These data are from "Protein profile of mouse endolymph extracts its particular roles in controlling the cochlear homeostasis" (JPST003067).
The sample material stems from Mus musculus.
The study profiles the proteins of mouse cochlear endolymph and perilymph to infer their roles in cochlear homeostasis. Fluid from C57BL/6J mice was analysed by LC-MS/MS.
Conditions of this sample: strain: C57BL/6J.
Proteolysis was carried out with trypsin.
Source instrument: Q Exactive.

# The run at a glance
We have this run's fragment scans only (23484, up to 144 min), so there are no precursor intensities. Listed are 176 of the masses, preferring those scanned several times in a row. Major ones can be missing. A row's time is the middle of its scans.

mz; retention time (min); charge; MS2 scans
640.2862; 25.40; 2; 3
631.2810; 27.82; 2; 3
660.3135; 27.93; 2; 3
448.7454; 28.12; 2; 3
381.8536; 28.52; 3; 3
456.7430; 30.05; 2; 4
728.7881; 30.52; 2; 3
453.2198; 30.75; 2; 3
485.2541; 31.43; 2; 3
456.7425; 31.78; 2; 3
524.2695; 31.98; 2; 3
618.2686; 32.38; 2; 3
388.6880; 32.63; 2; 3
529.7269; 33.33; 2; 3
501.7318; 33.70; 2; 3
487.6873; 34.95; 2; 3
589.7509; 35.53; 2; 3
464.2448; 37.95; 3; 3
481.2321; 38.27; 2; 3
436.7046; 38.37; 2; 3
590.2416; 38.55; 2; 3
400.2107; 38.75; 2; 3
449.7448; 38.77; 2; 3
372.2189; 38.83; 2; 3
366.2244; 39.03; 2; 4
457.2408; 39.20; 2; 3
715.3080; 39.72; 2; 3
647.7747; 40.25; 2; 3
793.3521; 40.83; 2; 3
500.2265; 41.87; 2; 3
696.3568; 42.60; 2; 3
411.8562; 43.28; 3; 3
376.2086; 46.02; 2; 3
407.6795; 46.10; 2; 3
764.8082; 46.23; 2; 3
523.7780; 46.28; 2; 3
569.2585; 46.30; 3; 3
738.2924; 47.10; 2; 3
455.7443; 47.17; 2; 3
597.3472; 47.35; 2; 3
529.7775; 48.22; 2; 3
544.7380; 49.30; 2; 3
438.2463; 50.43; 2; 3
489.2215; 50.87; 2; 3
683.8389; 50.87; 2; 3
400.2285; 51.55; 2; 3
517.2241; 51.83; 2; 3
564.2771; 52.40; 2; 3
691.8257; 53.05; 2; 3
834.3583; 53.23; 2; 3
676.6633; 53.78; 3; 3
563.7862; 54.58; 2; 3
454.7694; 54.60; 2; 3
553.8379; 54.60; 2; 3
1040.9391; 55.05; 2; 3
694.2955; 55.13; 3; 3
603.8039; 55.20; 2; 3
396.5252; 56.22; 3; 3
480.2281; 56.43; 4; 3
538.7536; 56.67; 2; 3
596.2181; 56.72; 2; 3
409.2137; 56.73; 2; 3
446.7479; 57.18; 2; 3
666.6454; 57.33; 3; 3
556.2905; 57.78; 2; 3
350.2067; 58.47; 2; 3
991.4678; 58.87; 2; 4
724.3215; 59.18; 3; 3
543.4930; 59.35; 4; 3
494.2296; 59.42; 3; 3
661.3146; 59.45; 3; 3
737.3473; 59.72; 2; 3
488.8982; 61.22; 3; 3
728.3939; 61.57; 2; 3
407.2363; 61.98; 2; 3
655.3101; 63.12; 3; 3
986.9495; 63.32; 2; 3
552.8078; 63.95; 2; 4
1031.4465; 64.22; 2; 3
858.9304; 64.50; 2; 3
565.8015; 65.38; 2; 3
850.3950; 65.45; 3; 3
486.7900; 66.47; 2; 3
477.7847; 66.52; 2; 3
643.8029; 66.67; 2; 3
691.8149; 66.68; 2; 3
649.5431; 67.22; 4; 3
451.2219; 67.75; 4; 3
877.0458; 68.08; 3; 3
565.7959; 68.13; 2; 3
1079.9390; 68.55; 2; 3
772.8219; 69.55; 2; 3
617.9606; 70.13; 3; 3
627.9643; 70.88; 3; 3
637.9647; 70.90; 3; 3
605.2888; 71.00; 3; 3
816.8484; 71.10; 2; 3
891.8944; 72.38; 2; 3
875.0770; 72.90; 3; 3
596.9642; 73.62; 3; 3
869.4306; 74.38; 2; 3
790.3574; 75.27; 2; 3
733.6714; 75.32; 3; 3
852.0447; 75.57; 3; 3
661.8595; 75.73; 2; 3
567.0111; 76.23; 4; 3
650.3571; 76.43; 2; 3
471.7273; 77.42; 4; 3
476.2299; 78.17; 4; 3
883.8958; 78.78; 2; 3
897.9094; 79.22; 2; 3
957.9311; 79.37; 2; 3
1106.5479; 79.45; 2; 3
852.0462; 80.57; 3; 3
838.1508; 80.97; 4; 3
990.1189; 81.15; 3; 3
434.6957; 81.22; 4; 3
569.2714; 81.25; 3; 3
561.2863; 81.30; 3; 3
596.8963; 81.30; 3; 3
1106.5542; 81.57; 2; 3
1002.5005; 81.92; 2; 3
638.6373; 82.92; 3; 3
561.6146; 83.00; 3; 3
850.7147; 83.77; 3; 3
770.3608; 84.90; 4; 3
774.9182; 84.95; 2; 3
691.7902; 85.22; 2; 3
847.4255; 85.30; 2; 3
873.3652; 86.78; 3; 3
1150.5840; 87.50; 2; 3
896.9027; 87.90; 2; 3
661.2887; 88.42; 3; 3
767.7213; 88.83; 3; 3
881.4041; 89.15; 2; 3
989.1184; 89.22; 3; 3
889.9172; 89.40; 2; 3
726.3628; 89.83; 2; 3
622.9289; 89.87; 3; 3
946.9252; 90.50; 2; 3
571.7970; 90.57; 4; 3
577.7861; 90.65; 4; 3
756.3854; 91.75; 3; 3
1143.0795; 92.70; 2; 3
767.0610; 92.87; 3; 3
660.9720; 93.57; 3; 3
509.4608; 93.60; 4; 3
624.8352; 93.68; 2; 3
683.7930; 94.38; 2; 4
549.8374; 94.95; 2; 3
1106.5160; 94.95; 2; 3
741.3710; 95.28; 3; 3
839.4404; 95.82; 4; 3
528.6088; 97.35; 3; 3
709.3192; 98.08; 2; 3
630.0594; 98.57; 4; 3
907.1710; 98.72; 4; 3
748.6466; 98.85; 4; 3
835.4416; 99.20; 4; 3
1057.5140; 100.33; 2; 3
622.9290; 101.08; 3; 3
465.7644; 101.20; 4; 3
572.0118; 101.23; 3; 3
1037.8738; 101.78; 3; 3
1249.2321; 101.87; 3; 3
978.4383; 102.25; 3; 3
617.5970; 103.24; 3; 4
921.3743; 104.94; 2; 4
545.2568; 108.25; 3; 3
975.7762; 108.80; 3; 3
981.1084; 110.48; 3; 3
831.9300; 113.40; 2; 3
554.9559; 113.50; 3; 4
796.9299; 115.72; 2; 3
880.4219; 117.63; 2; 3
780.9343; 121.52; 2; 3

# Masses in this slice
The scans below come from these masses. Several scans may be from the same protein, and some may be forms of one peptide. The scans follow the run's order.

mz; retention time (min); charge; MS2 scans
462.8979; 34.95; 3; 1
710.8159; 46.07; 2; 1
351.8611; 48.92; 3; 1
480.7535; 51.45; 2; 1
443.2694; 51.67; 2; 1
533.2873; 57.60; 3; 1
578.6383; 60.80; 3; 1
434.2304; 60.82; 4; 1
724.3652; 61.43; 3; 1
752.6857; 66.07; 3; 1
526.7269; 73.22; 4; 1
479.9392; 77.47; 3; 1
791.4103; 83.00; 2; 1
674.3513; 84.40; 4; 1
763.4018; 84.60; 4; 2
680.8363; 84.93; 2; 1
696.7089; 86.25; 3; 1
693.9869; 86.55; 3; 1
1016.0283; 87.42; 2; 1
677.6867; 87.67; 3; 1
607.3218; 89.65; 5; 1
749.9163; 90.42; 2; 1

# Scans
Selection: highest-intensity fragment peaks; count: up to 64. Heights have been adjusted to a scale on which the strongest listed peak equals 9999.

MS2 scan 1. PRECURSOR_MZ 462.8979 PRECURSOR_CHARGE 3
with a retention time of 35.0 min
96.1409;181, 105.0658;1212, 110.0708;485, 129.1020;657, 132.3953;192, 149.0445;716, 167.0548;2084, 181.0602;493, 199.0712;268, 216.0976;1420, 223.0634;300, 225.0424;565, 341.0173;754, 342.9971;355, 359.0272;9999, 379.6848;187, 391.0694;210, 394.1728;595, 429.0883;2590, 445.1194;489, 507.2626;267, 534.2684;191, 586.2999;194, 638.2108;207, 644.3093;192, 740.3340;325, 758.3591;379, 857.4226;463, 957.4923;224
Identified fragments: 394.1728 y(3) +C(+57.02)SK; 507.2626 y(4) +I; 644.3093 y(5) +H; 758.3591 y(6) +N; 379.6848 y(6)++; 857.4226 y(7) +V; 586.2999 y(10)++ +SQV; 216.0976 b(2) +SQ; 129.1020 y(1)-H2O; 534.2684 y(9)-NH3++; 199.0712 b(2)-NH3; 110.0708 immonium H
Peptide call: SQSQVVNHIC(+57.02)SK
Chance of being right: 99%

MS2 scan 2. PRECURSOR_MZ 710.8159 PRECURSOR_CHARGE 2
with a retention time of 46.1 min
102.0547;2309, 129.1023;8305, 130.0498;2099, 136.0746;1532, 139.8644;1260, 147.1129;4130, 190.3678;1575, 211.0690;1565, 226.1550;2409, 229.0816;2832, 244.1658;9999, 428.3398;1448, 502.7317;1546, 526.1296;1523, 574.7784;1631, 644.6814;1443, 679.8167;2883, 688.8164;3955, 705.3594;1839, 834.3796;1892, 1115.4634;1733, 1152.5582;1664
Identified fragments: none made
Peptide call: unknown

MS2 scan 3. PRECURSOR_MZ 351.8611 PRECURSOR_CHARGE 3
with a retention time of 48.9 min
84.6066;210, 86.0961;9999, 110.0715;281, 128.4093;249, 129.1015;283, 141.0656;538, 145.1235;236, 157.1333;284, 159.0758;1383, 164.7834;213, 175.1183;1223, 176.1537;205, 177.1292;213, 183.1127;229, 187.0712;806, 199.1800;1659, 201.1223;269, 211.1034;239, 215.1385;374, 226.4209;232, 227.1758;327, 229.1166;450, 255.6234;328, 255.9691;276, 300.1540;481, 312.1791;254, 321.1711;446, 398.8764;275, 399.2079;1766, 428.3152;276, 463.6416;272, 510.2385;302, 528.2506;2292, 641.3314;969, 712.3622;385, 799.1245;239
Identified fragments: 175.1183 y(1) +R; 312.1791 y(2) +H; 399.2079 y(3) +S; 528.2506 y(4) +E; 641.3314 y(5) +L; 321.1711 y(5)++; 712.3622 y(6) +A; 227.1758 b(2) +LI; 510.2385 y(4)-H2O; 255.6234 y(4)-H2O++; 199.1800 a(2); 159.0758 internal DA-CO; 187.0712 internal DA; 201.1223 internal ID-CO; 229.1166 internal ID; 300.1540 internal IDA; 86.0961 immonium L/I; 110.0715 immonium H
Peptide call: LIDALESHR
Chance of being right: 99%

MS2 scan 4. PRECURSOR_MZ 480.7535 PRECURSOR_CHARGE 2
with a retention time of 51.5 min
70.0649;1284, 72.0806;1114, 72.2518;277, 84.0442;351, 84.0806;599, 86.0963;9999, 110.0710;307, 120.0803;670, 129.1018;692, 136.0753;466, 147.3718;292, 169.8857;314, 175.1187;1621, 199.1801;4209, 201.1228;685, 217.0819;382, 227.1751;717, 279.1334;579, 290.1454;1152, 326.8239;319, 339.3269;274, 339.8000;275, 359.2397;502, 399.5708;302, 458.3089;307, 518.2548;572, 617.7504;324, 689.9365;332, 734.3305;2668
Identified fragments: 175.1187 y(1) +R; 290.1454 y(2) +D; 518.2548 y(4) +LD; 734.3305 y(6) +SE; 227.1751 b(2) +LI; 199.1801 a(2); 201.1228 internal IS; 217.0819 internal SE; 84.0442 immonium E-H2O; 86.0963 immonium L/I
Peptide call: LISELDDR
Chance of being right: 90%

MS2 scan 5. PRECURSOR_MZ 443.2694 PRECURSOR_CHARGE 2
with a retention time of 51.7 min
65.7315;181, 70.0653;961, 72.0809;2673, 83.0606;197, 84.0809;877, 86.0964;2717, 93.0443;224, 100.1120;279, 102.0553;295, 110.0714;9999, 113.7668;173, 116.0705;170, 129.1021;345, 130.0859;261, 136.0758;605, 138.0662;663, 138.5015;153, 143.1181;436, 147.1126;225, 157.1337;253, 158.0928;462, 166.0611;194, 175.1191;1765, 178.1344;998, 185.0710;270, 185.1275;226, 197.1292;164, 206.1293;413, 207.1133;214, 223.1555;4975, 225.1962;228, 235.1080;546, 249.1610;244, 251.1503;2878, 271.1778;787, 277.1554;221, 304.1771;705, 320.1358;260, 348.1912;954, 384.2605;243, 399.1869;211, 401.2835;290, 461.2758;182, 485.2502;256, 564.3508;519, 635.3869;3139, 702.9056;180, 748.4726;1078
Identified fragments: 175.1191 y(1) +R; 401.2835 y(3) +IL; 564.3508 y(4) +Y; 185.1275 b(2) +AL; 485.2502 b(4) +HY; 158.0928 y(1)-NH3; 271.1778 y(2)-NH3; 384.2605 y(3)-NH3; 304.1771 b(3)-H2O; 157.1337 a(2); 223.1555 internal LH-CO; 249.1610 internal YI-CO; 251.1503 internal LH; 277.1554 internal YI; 86.0964 immonium L/I; 110.0714 immonium H; 136.0758 immonium Y
Peptide call: ALHYILR
Chance of being right: 50%

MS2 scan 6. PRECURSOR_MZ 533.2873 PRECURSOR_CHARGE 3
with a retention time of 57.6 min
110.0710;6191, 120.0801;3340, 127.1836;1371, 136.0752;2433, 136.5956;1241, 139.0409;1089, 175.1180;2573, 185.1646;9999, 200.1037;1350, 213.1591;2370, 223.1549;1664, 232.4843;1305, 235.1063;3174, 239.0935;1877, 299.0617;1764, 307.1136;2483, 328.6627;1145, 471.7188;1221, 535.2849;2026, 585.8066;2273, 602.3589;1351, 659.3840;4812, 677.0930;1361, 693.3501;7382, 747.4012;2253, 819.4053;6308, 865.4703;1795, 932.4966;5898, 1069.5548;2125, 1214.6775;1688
Identified fragments: 175.1180 y(1) +R; 602.3589 y(6); 659.3840 y(7) +G; 819.4053 y(8) +C(+57.02); 932.4966 y(9) +L; 1069.5548 y(10) +H; 535.2849 y(10)++; 585.8066 y(11)++ +T; 693.3501 y(13)++ +SQ; 213.1591 b(2) +LV; 185.1646 a(2); 110.0710 immonium H
Peptide call: LVSQTHLC(+57.02)GGSIIGR
Chance of being right: 99%

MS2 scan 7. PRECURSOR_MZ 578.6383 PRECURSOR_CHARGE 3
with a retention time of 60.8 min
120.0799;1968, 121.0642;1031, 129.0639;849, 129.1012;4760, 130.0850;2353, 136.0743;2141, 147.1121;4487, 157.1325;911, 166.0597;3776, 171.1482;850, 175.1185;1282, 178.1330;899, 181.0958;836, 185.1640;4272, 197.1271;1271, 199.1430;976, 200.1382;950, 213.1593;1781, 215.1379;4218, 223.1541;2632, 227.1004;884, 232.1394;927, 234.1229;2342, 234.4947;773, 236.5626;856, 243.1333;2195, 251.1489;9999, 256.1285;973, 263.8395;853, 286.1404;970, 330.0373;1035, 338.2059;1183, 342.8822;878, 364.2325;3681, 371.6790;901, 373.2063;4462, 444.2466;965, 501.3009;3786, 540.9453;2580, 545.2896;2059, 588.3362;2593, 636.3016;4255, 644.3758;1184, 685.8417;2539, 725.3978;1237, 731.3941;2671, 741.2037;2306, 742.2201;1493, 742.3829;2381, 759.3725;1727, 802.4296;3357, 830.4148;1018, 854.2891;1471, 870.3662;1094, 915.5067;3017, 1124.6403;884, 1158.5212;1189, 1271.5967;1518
Identified fragments: 147.1121 y(1) +K; 501.3009 y(5); 588.3362 y(6) +S; 725.3978 y(7) +H; 1158.5212 y(11); 1271.5967 y(12) +L; 636.3016 y(12)++; 685.8417 y(13)++ +V; 742.3829 y(14)++ +L; 540.9453 y(15)+++ +H; 251.1489 b(2) +IH; 364.2325 b(3) +L; 129.1012 y(1)-H2O; 130.0850 y(1)-NH3; 223.1541 a(2); 286.1404 internal LGD
Peptide call: IHLVLGDC(+57.02)THSPGSLK
Chance of being right: 99%

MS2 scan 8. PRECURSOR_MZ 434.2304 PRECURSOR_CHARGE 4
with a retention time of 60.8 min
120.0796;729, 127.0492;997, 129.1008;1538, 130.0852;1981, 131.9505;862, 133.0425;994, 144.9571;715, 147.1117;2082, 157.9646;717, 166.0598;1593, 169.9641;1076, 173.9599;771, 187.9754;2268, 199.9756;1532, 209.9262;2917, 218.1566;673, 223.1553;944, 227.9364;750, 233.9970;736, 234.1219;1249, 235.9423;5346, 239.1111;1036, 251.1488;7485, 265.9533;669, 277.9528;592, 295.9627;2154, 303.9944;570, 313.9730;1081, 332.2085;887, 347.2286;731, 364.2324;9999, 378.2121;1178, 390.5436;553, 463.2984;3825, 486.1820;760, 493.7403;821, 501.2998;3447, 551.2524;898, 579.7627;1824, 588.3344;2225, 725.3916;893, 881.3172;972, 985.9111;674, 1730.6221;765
Same neutral mass as scan 7, at another charge and at about the same time. Recurring here: scan 7's b(2), b(3), y(1), y(5), y(6) and y(7).
Identified fragments: 147.1117 y(1) +K; 347.2286 y(3) +SL; 501.2998 y(5) +PG; 588.3344 y(6) +S; 725.3916 y(7) +H; 493.7403 y(9)++ +C(+57.02)T; 551.2524 y(10)++ +D; 579.7627 y(11)++ +G; 251.1488 b(2) +IH; 364.2324 b(3) +L; 463.2984 b(4) +V; 129.1008 y(1)-H2O; 130.0852 y(1)-NH3; 223.1553 a(2); 239.1111 internal TH; 133.0425 immonium C(cam)
Peptide call: IHLVLGDC(+57.02)THSPGSLK
Chance of being right: 99%

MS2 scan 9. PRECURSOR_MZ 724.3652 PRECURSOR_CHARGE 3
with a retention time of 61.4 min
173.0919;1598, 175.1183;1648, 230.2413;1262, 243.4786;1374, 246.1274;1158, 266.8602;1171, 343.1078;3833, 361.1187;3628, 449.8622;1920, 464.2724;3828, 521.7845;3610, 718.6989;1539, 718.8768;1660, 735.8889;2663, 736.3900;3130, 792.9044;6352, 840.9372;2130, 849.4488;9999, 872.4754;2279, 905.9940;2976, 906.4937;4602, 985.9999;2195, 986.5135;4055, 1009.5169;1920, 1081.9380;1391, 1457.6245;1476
Identified fragments: 175.1183 y(1) +R; 464.2724 y(8)++; 521.7845 y(9)++ +D; 735.8889 y(13)++; 792.9044 y(14)++ +N; 849.4488 y(15)++ +I; 905.9940 y(16)++ +I; 985.9999 y(17)++ +C(+57.02); 361.1187 b(3) +EAC(+57.02); 840.9372 y(15)-NH3++; 343.1078 b(3)-H2O; 173.0919 a(2); 718.6989 parent-NH3+++; 736.3900 y(13)++ isotope; 906.4937 y(16)++ isotope
Peptide call: EAC(+57.02)IINANKDDRPEGLSLR
Chance of being right: 90%

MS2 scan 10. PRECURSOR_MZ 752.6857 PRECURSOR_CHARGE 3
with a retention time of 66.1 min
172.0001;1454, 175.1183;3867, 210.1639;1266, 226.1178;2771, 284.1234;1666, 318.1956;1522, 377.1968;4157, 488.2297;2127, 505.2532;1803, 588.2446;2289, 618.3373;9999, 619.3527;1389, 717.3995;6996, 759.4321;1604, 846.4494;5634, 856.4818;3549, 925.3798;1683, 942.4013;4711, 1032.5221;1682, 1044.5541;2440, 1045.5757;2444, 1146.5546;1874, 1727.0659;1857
Identified fragments: 175.1183 y(1) +R; 377.1968 y(3) +AM; 505.2532 y(4) +Q; 618.3373 y(5) +L; 717.3995 y(6) +V; 846.4494 y(7) +E; 1146.5546 y(10) +DGQ; 588.2446 b(5); 942.4013 b(8) +PQE; 488.2297 y(4)-NH3; 226.1178 internal PQ; 284.1234 internal PAD
Peptide call: YSEAHPQEPADGQEVLQAMR
Chance of being right: 90%

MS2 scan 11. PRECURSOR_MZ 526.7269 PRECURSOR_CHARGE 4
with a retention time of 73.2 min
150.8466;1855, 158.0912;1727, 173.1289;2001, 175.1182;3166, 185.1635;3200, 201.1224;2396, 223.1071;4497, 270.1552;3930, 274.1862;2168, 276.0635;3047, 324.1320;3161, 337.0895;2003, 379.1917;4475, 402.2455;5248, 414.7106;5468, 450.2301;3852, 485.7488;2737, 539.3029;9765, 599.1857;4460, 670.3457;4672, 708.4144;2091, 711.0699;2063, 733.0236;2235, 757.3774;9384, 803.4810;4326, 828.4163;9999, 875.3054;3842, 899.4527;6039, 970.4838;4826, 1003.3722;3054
Identified fragments: 175.1182 y(1) +R; 274.1862 y(2) +V; 402.2455 y(3) +Q; 539.3029 y(4) +H; 270.1552 y(4)++; 670.3457 y(5) +M; 757.3774 y(6) +S; 379.1917 y(6)++; 828.4163 y(7) +A; 414.7106 y(7)++; 899.4527 y(8) +A; 450.2301 y(8)++; 970.4838 y(9) +A; 485.7488 y(9)++; 276.0635 b(2) +DC(+57.02); 599.1857 b(5) +ADH; 875.3054 b(7) +FE; 1003.3722 b(8) +Q; 158.0912 y(1)-NH3; 324.1320 internal ADH
Peptide call: DC(+57.02)ADHFEQMAAASMHQVR
Chance of being right: 99%

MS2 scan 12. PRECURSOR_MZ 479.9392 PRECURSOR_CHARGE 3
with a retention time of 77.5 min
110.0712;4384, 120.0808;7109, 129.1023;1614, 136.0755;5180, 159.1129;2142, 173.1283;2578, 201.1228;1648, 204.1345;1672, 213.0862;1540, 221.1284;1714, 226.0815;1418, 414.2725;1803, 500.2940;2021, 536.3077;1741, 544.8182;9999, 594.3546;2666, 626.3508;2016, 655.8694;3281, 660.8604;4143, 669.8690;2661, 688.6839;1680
Identified fragments: none made
Peptide call: none found

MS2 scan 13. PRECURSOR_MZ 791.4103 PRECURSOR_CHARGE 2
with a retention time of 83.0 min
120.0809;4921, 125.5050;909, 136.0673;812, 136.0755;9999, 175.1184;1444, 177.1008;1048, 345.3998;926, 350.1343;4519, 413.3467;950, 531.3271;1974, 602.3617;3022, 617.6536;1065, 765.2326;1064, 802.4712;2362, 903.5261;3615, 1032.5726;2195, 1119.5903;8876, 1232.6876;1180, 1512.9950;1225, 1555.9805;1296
Identified fragments: 175.1184 y(1) +R; 531.3271 y(5); 602.3617 y(6) +A; 802.4712 y(8) +SI; 903.5261 y(9) +T; 1032.5726 y(10) +E; 1119.5903 y(11) +S; 1232.6876 y(12) +I; 350.1343 b(3) +DAY; 136.0755 immonium Y
Peptide call: DAYISETSIAGSVLR
Chance of being right: 99%

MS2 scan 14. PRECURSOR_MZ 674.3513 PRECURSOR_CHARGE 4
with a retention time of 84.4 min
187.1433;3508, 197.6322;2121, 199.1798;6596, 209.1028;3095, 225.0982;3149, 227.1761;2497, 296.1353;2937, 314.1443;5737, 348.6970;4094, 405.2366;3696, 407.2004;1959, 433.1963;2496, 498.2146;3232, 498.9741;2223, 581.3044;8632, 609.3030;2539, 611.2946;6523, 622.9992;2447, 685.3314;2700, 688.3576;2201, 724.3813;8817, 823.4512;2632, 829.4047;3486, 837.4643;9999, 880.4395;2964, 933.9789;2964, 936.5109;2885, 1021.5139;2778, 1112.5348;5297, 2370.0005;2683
Identified fragments: 314.1443 y(3) +HAS; 581.3044 y(6) +PAV; 1112.5348 y(11); 227.1761 b(2) +LL; 611.2946 b(5) +SHC(+57.02); 724.3813 b(6) +L; 837.4643 b(7) +L; 296.1353 y(3)-H2O; 199.1798 a(2); 209.1028 internal HA; 225.0982 internal SH; 433.1963 internal ASHH; 498.2146 internal LSHC(+57.02)
Peptide call: LLSHC(+57.02)LLVTLASHHPADFTPAVHAS
Chance of being right: 90%

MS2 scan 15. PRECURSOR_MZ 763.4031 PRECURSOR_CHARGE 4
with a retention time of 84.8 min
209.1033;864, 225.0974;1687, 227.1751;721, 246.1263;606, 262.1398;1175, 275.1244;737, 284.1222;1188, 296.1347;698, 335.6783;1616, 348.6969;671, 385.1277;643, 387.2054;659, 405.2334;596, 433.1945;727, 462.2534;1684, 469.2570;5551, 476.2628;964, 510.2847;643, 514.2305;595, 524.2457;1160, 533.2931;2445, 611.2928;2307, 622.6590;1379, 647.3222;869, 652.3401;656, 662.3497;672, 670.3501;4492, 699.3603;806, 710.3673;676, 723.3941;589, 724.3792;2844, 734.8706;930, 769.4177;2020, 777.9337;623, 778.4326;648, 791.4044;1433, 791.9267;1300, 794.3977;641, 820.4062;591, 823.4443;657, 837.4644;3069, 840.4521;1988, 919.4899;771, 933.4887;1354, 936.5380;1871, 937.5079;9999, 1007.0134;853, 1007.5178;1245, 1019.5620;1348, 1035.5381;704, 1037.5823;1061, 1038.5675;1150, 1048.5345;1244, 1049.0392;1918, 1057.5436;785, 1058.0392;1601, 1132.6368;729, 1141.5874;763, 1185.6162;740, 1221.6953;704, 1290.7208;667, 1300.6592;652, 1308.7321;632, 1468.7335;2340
Compared with scan 14, the neutral mass is about 356.21 Da heavier. Recurring here: that scan's b(2), b(5), b(6) and b(7). Moved by the same mass: that scan's y(3) to 670.3501 (y(6) here), y(6) to 937.5079 (y(9) here), y(11) to 1468.7335 (y(14) here).
Identified fragments: 262.1398 y(2) +DK; 462.2534 y(4) +SL; 533.2931 y(5) +A; 670.3501 y(6) +H; 335.6783 y(6)++; 769.4177 y(7) +V; 840.4521 y(8) +A; 937.5079 y(9) +P; 469.2570 y(9)++; 1038.5675 y(10) +T; 1185.6162 y(11) +F; 1300.6592 y(12) +D; 1468.7335 y(14) +PA; 734.8706 y(14)++; 1007.5178 y(19)++; 1058.0392 y(20)++ +T; 227.1751 b(2) +LL; 611.2928 b(5) +SHC(+57.02); 724.3792 b(6) +L; 837.4644 b(7) +L; 936.5380 b(8) +V; 1037.5823 b(9) +T; 1221.6953 b(11) +LA; 1308.7321 b(12) +S; 723.3941 b(13)++ +H; 791.9267 b(14)++ +H; 933.4887 b(17)++ +PAD; 622.6590 b(17)+++; 1007.0134 b(18)++ +F; 1057.5436 b(19)++ +T; 1141.5874 b(21)++ +PA; 652.3401 y(6)-H2O; 823.4443 y(8)-NH3; 919.4899 y(9)-H2O; 794.3977 y(15)-H2O++; 1049.0392 y(20)-H2O++; 1019.5620 b(9)-H2O; 510.2847 b(9)-H2O++; 1132.6368 b(10)-H2O; 1290.7208 b(12)-H2O; 1048.5345 b(19)-H2O++; 209.1033 internal HA; 225.0974 internal SH; 275.1244 internal HH; 284.1222 internal PAD; 296.1347 internal ASH; 385.1277 internal SHC(+57.02); 387.2054 internal C(+57.02)LL; 433.1945 internal ASHH; 476.2628 internal PAVHA
Peptide call: LLSHC(+57.02)LLVTLASHHPADFTPAVHASLDK
Chance of being right: 99%

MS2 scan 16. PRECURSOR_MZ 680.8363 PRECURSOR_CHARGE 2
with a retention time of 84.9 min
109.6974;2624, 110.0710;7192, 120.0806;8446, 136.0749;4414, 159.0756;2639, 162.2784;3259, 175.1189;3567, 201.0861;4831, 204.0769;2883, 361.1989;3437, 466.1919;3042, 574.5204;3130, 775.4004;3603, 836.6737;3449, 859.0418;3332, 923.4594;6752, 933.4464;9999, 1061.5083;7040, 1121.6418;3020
Identified fragments: 175.1189 y(1) +R; 361.1989 y(2) +W; 775.4004 y(5) +WDL; 933.4464 y(7) +GT; 1061.5083 y(8) +Q; 201.0861 b(2) +EA
Peptide call: EAVQGTWDLWR
Chance of being right: 99%

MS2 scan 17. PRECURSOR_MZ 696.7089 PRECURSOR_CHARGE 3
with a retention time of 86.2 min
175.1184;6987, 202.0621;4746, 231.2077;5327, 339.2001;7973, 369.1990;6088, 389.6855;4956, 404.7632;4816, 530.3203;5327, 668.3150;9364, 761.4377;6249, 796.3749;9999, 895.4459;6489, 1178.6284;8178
Identified fragments: 175.1184 y(1) +R; 369.1990 y(3) +GH; 668.3150 y(6) +SPD; 796.3749 y(7) +Q; 895.4459 y(8) +V; 1178.6284 y(11) +LGL; 389.6855 y(7)-H2O++
Peptide call: ITDPQLLELGLVQSPDGHR
Chance of being right: 90%

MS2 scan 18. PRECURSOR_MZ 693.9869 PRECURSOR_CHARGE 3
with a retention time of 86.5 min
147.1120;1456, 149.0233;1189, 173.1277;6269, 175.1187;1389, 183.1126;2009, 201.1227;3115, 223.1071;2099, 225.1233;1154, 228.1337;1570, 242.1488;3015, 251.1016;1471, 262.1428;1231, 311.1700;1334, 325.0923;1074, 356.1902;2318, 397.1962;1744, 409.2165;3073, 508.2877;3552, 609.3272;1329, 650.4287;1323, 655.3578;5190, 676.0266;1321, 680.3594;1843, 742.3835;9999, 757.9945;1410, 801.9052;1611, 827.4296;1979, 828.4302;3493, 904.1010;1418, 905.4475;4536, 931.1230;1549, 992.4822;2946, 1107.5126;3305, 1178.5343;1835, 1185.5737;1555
Identified fragments: 175.1187 y(1) +R; 409.2165 y(3) +FS; 508.2877 y(4) +V; 655.3578 y(5) +F; 905.4475 y(7) +YS; 992.4822 y(8) +S; 1107.5126 y(9) +D; 1178.5343 y(10) +A; 242.1488 b(2) +LQ; 356.1902 b(3) +N; 742.3835 b(7); 225.1233 b(2)-NH3; 223.1071 internal SY-CO; 228.1337 internal NL; 251.1016 internal SY
Peptide call: LQNLDGTC(+57.02)ADSYSFVFSR
Chance of being right: 99%

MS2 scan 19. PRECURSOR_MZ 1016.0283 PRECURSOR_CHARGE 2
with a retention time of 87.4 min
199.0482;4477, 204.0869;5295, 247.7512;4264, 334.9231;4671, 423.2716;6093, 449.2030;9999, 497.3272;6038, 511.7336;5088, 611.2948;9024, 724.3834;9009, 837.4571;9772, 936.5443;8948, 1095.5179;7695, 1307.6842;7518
Relative to scan 14, the neutral mass is about 663.33 Da lighter. Recurring here: scan 14's b(5), b(6) and b(7). Shifted by that mass: that scan's y(11) to 449.2030 (y(4) here).
Identified fragments: 449.2030 y(4); 1095.5179 y(10); 1307.6842 y(12) +LV; 611.2948 b(5); 724.3834 b(6) +L; 837.4571 b(7) +L; 936.5443 b(8) +V
Peptide call: LLSHC(+57.02)LLVTLASHHPADF
Chance of being right: 90%

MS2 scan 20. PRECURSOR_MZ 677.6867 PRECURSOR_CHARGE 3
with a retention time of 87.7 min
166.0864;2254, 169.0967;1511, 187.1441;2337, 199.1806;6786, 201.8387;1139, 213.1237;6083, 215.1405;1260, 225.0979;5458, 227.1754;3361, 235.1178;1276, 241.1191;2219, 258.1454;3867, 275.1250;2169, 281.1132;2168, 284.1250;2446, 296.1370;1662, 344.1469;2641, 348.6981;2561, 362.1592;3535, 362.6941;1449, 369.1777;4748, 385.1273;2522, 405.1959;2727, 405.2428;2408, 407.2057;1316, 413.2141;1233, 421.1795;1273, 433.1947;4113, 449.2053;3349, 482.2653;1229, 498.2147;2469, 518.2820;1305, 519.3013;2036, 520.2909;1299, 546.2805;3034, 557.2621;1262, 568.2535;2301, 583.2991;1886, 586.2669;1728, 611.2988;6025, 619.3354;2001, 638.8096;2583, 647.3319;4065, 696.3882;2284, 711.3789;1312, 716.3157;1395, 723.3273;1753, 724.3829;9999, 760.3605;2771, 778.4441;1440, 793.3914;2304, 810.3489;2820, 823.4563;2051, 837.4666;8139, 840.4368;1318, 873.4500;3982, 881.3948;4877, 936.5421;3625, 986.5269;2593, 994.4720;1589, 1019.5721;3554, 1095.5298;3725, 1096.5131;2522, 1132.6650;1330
Same neutral mass as scan 19, at another charge and at about the same time. Shared peaks include that scan's b(5), b(6), b(7), b(8), y(4) and y(10).
Identified fragments: 166.0864 y(1) +F; 281.1132 y(2) +D; 449.2053 y(4) +PA; 586.2669 y(5) +H; 723.3273 y(6) +H; 362.1592 y(6)++; 810.3489 y(7) +S; 881.3948 y(8) +A; 994.4720 y(9) +L; 1095.5298 y(10) +T; 227.1754 b(2) +LL; 611.2988 b(5) +SHC(+57.02); 724.3829 b(6) +L; 362.6941 b(6)++; 837.4666 b(7) +L; 936.5421 b(8) +V; 519.3013 b(9)++ +T; 568.2535 y(5)-H2O; 1019.5721 b(9)-H2O; 1132.6650 b(10)-H2O; 199.1806 a(2); 696.3882 a(6); 169.0967 internal PA; 187.1441 internal TL-CO; 215.1405 internal TL; 225.0979 internal SH; 235.1178 internal HP; 275.1250 internal HH; 284.1250 internal PAD; 296.1370 internal ASH; 385.1273 internal SHC(+57.02); 433.1947 internal ASHH; 498.2147 internal LSHC(+57.02)
Peptide call: LLSHC(+57.02)LLVTLASHHPADF
Chance of being right: 99%

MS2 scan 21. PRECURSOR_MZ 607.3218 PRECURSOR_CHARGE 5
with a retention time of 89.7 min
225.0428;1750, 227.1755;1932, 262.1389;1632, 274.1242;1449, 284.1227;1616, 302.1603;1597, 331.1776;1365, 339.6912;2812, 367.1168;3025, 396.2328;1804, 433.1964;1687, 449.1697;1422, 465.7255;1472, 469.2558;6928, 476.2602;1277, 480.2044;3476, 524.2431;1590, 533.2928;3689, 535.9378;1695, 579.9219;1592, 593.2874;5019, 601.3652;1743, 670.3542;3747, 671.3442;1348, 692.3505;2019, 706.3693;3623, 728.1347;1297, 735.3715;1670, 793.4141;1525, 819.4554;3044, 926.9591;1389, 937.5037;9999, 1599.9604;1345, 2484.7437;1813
Identified fragments: 262.1389 y(2) +DK; 533.2928 y(5) +ASL; 670.3542 y(6) +H; 937.5037 y(9) +PAV; 469.2558 y(9)++; 535.9378 y(15)+++; 227.1755 b(2) +LL; 593.2874 b(5) +S(-18.01)HC(+57.02); 706.3693 b(6) +L; 819.4554 b(7) +L; 274.1242 internal C(+57.02)L; 284.1227 internal PAD; 367.1168 internal S(-18.01)HC(+57.02); 433.1964 internal ASHH; 476.2602 internal PAVHA; 480.2044 internal LS(-18.01)HC(+57.02)
Peptide call: LLS(-18.01)HC(+57.02)LLVTLASHHPADFTPAVHASLDK
Chance of being right: 40%

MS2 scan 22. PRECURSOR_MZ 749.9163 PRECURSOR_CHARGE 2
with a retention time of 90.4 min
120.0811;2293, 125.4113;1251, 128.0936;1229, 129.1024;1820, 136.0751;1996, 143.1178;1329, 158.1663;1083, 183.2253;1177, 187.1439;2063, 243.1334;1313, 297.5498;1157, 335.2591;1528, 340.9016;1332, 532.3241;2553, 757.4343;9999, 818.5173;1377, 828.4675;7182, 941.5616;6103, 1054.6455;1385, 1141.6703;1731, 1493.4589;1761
Identified fragments: 532.3241 y(4); 757.4343 y(6) +PQ; 828.4675 y(7) +A; 941.5616 y(8) +L; 1054.6455 y(9) +L; 1141.6703 y(10) +S; 243.1334 b(2) +LE; 120.0811 immonium F
Peptide call: LEDSLLAPQPFLR
Chance of being right: 99%

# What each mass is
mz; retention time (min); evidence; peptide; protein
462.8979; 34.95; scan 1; SQSQVVNHIC(+57.02)SK; Afm
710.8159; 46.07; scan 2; unknown; -
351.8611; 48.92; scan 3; LIDALESHR; Qsox1
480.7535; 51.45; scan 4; LISELDDR; Serpina3m
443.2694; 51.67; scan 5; ALHYILR (only a guess); Qsox1, if the peptide is right
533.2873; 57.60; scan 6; LVSQTHLC(+57.02)GGSIIGR; Klkb1
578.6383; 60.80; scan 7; IHLVLGDC(+57.02)THSPGSLK; Bpifa1
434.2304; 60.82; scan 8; IHLVLGDC(+57.02)THSPGSLK; Bpifa1
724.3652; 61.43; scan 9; EAC(+57.02)IINANKDDRPEGLSLR; Afm
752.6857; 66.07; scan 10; YSEAHPQEPADGQEVLQAMR; Qsox1
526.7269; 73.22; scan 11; DC(+57.02)ADHFEQMAAASMHQVR; Qsox1
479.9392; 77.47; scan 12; unknown; -
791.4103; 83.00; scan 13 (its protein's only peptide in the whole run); DAYISETSIAGSVLR; F13b (rests on one peptide)
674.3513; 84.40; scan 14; LLSHC(+57.02)LLVTLASHHPADFTPAVHAS; Hba (or a close relative)
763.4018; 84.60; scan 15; LLSHC(+57.02)LLVTLASHHPADFTPAVHASLDK; Hba (or a close relative)
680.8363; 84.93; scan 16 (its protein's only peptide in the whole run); EAVQGTWDLWR; Saa4 (rests on one peptide)
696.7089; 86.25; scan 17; ITDPQLLELGLVQSPDGHR; Bpifa1
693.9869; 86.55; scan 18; LQNLDGTC(+57.02)ADSYSFVFSR; Rbp4
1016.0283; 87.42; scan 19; LLSHC(+57.02)LLVTLASHHPADF; Hba (or a close relative)
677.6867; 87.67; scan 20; LLSHC(+57.02)LLVTLASHHPADF; Hba (or a close relative)
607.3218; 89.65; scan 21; LLS(-18.01)HC(+57.02)LLVTLASHHPADFTPAVHASLDK (only a guess); Hba (or a close relative), if the peptide is right
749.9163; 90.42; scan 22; LEDSLLAPQPFLR; Lrg1

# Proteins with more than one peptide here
- Scans 1 and 9: 2 peptides of Afamin (Afm, O89020). These scans cover residues 280-291 and 311-329 of its 608 residues.
- Scans 3, 10 and 11: 3 peptides of Sulfhydryl oxidase 1 (Qsox1, Q8BND5). These scans cover residues 153-161, 424-443 and 454-471 of its 748 residues. Scan 5 may belong here too.
- Scans 7, 8 and 17: 2 peptides of BPI fold-containing family A member 1 (Bpifa1, P97361). These scans cover residues 135-153 and 197-212 of its 278 residues.
- Scans 14, 15, 19 and 20: 3 peptides of Hemoglobin subunit alpha (Hba, P01942). These scans cover residues 101-128 of its 142 residues. Scan 21 may belong here too.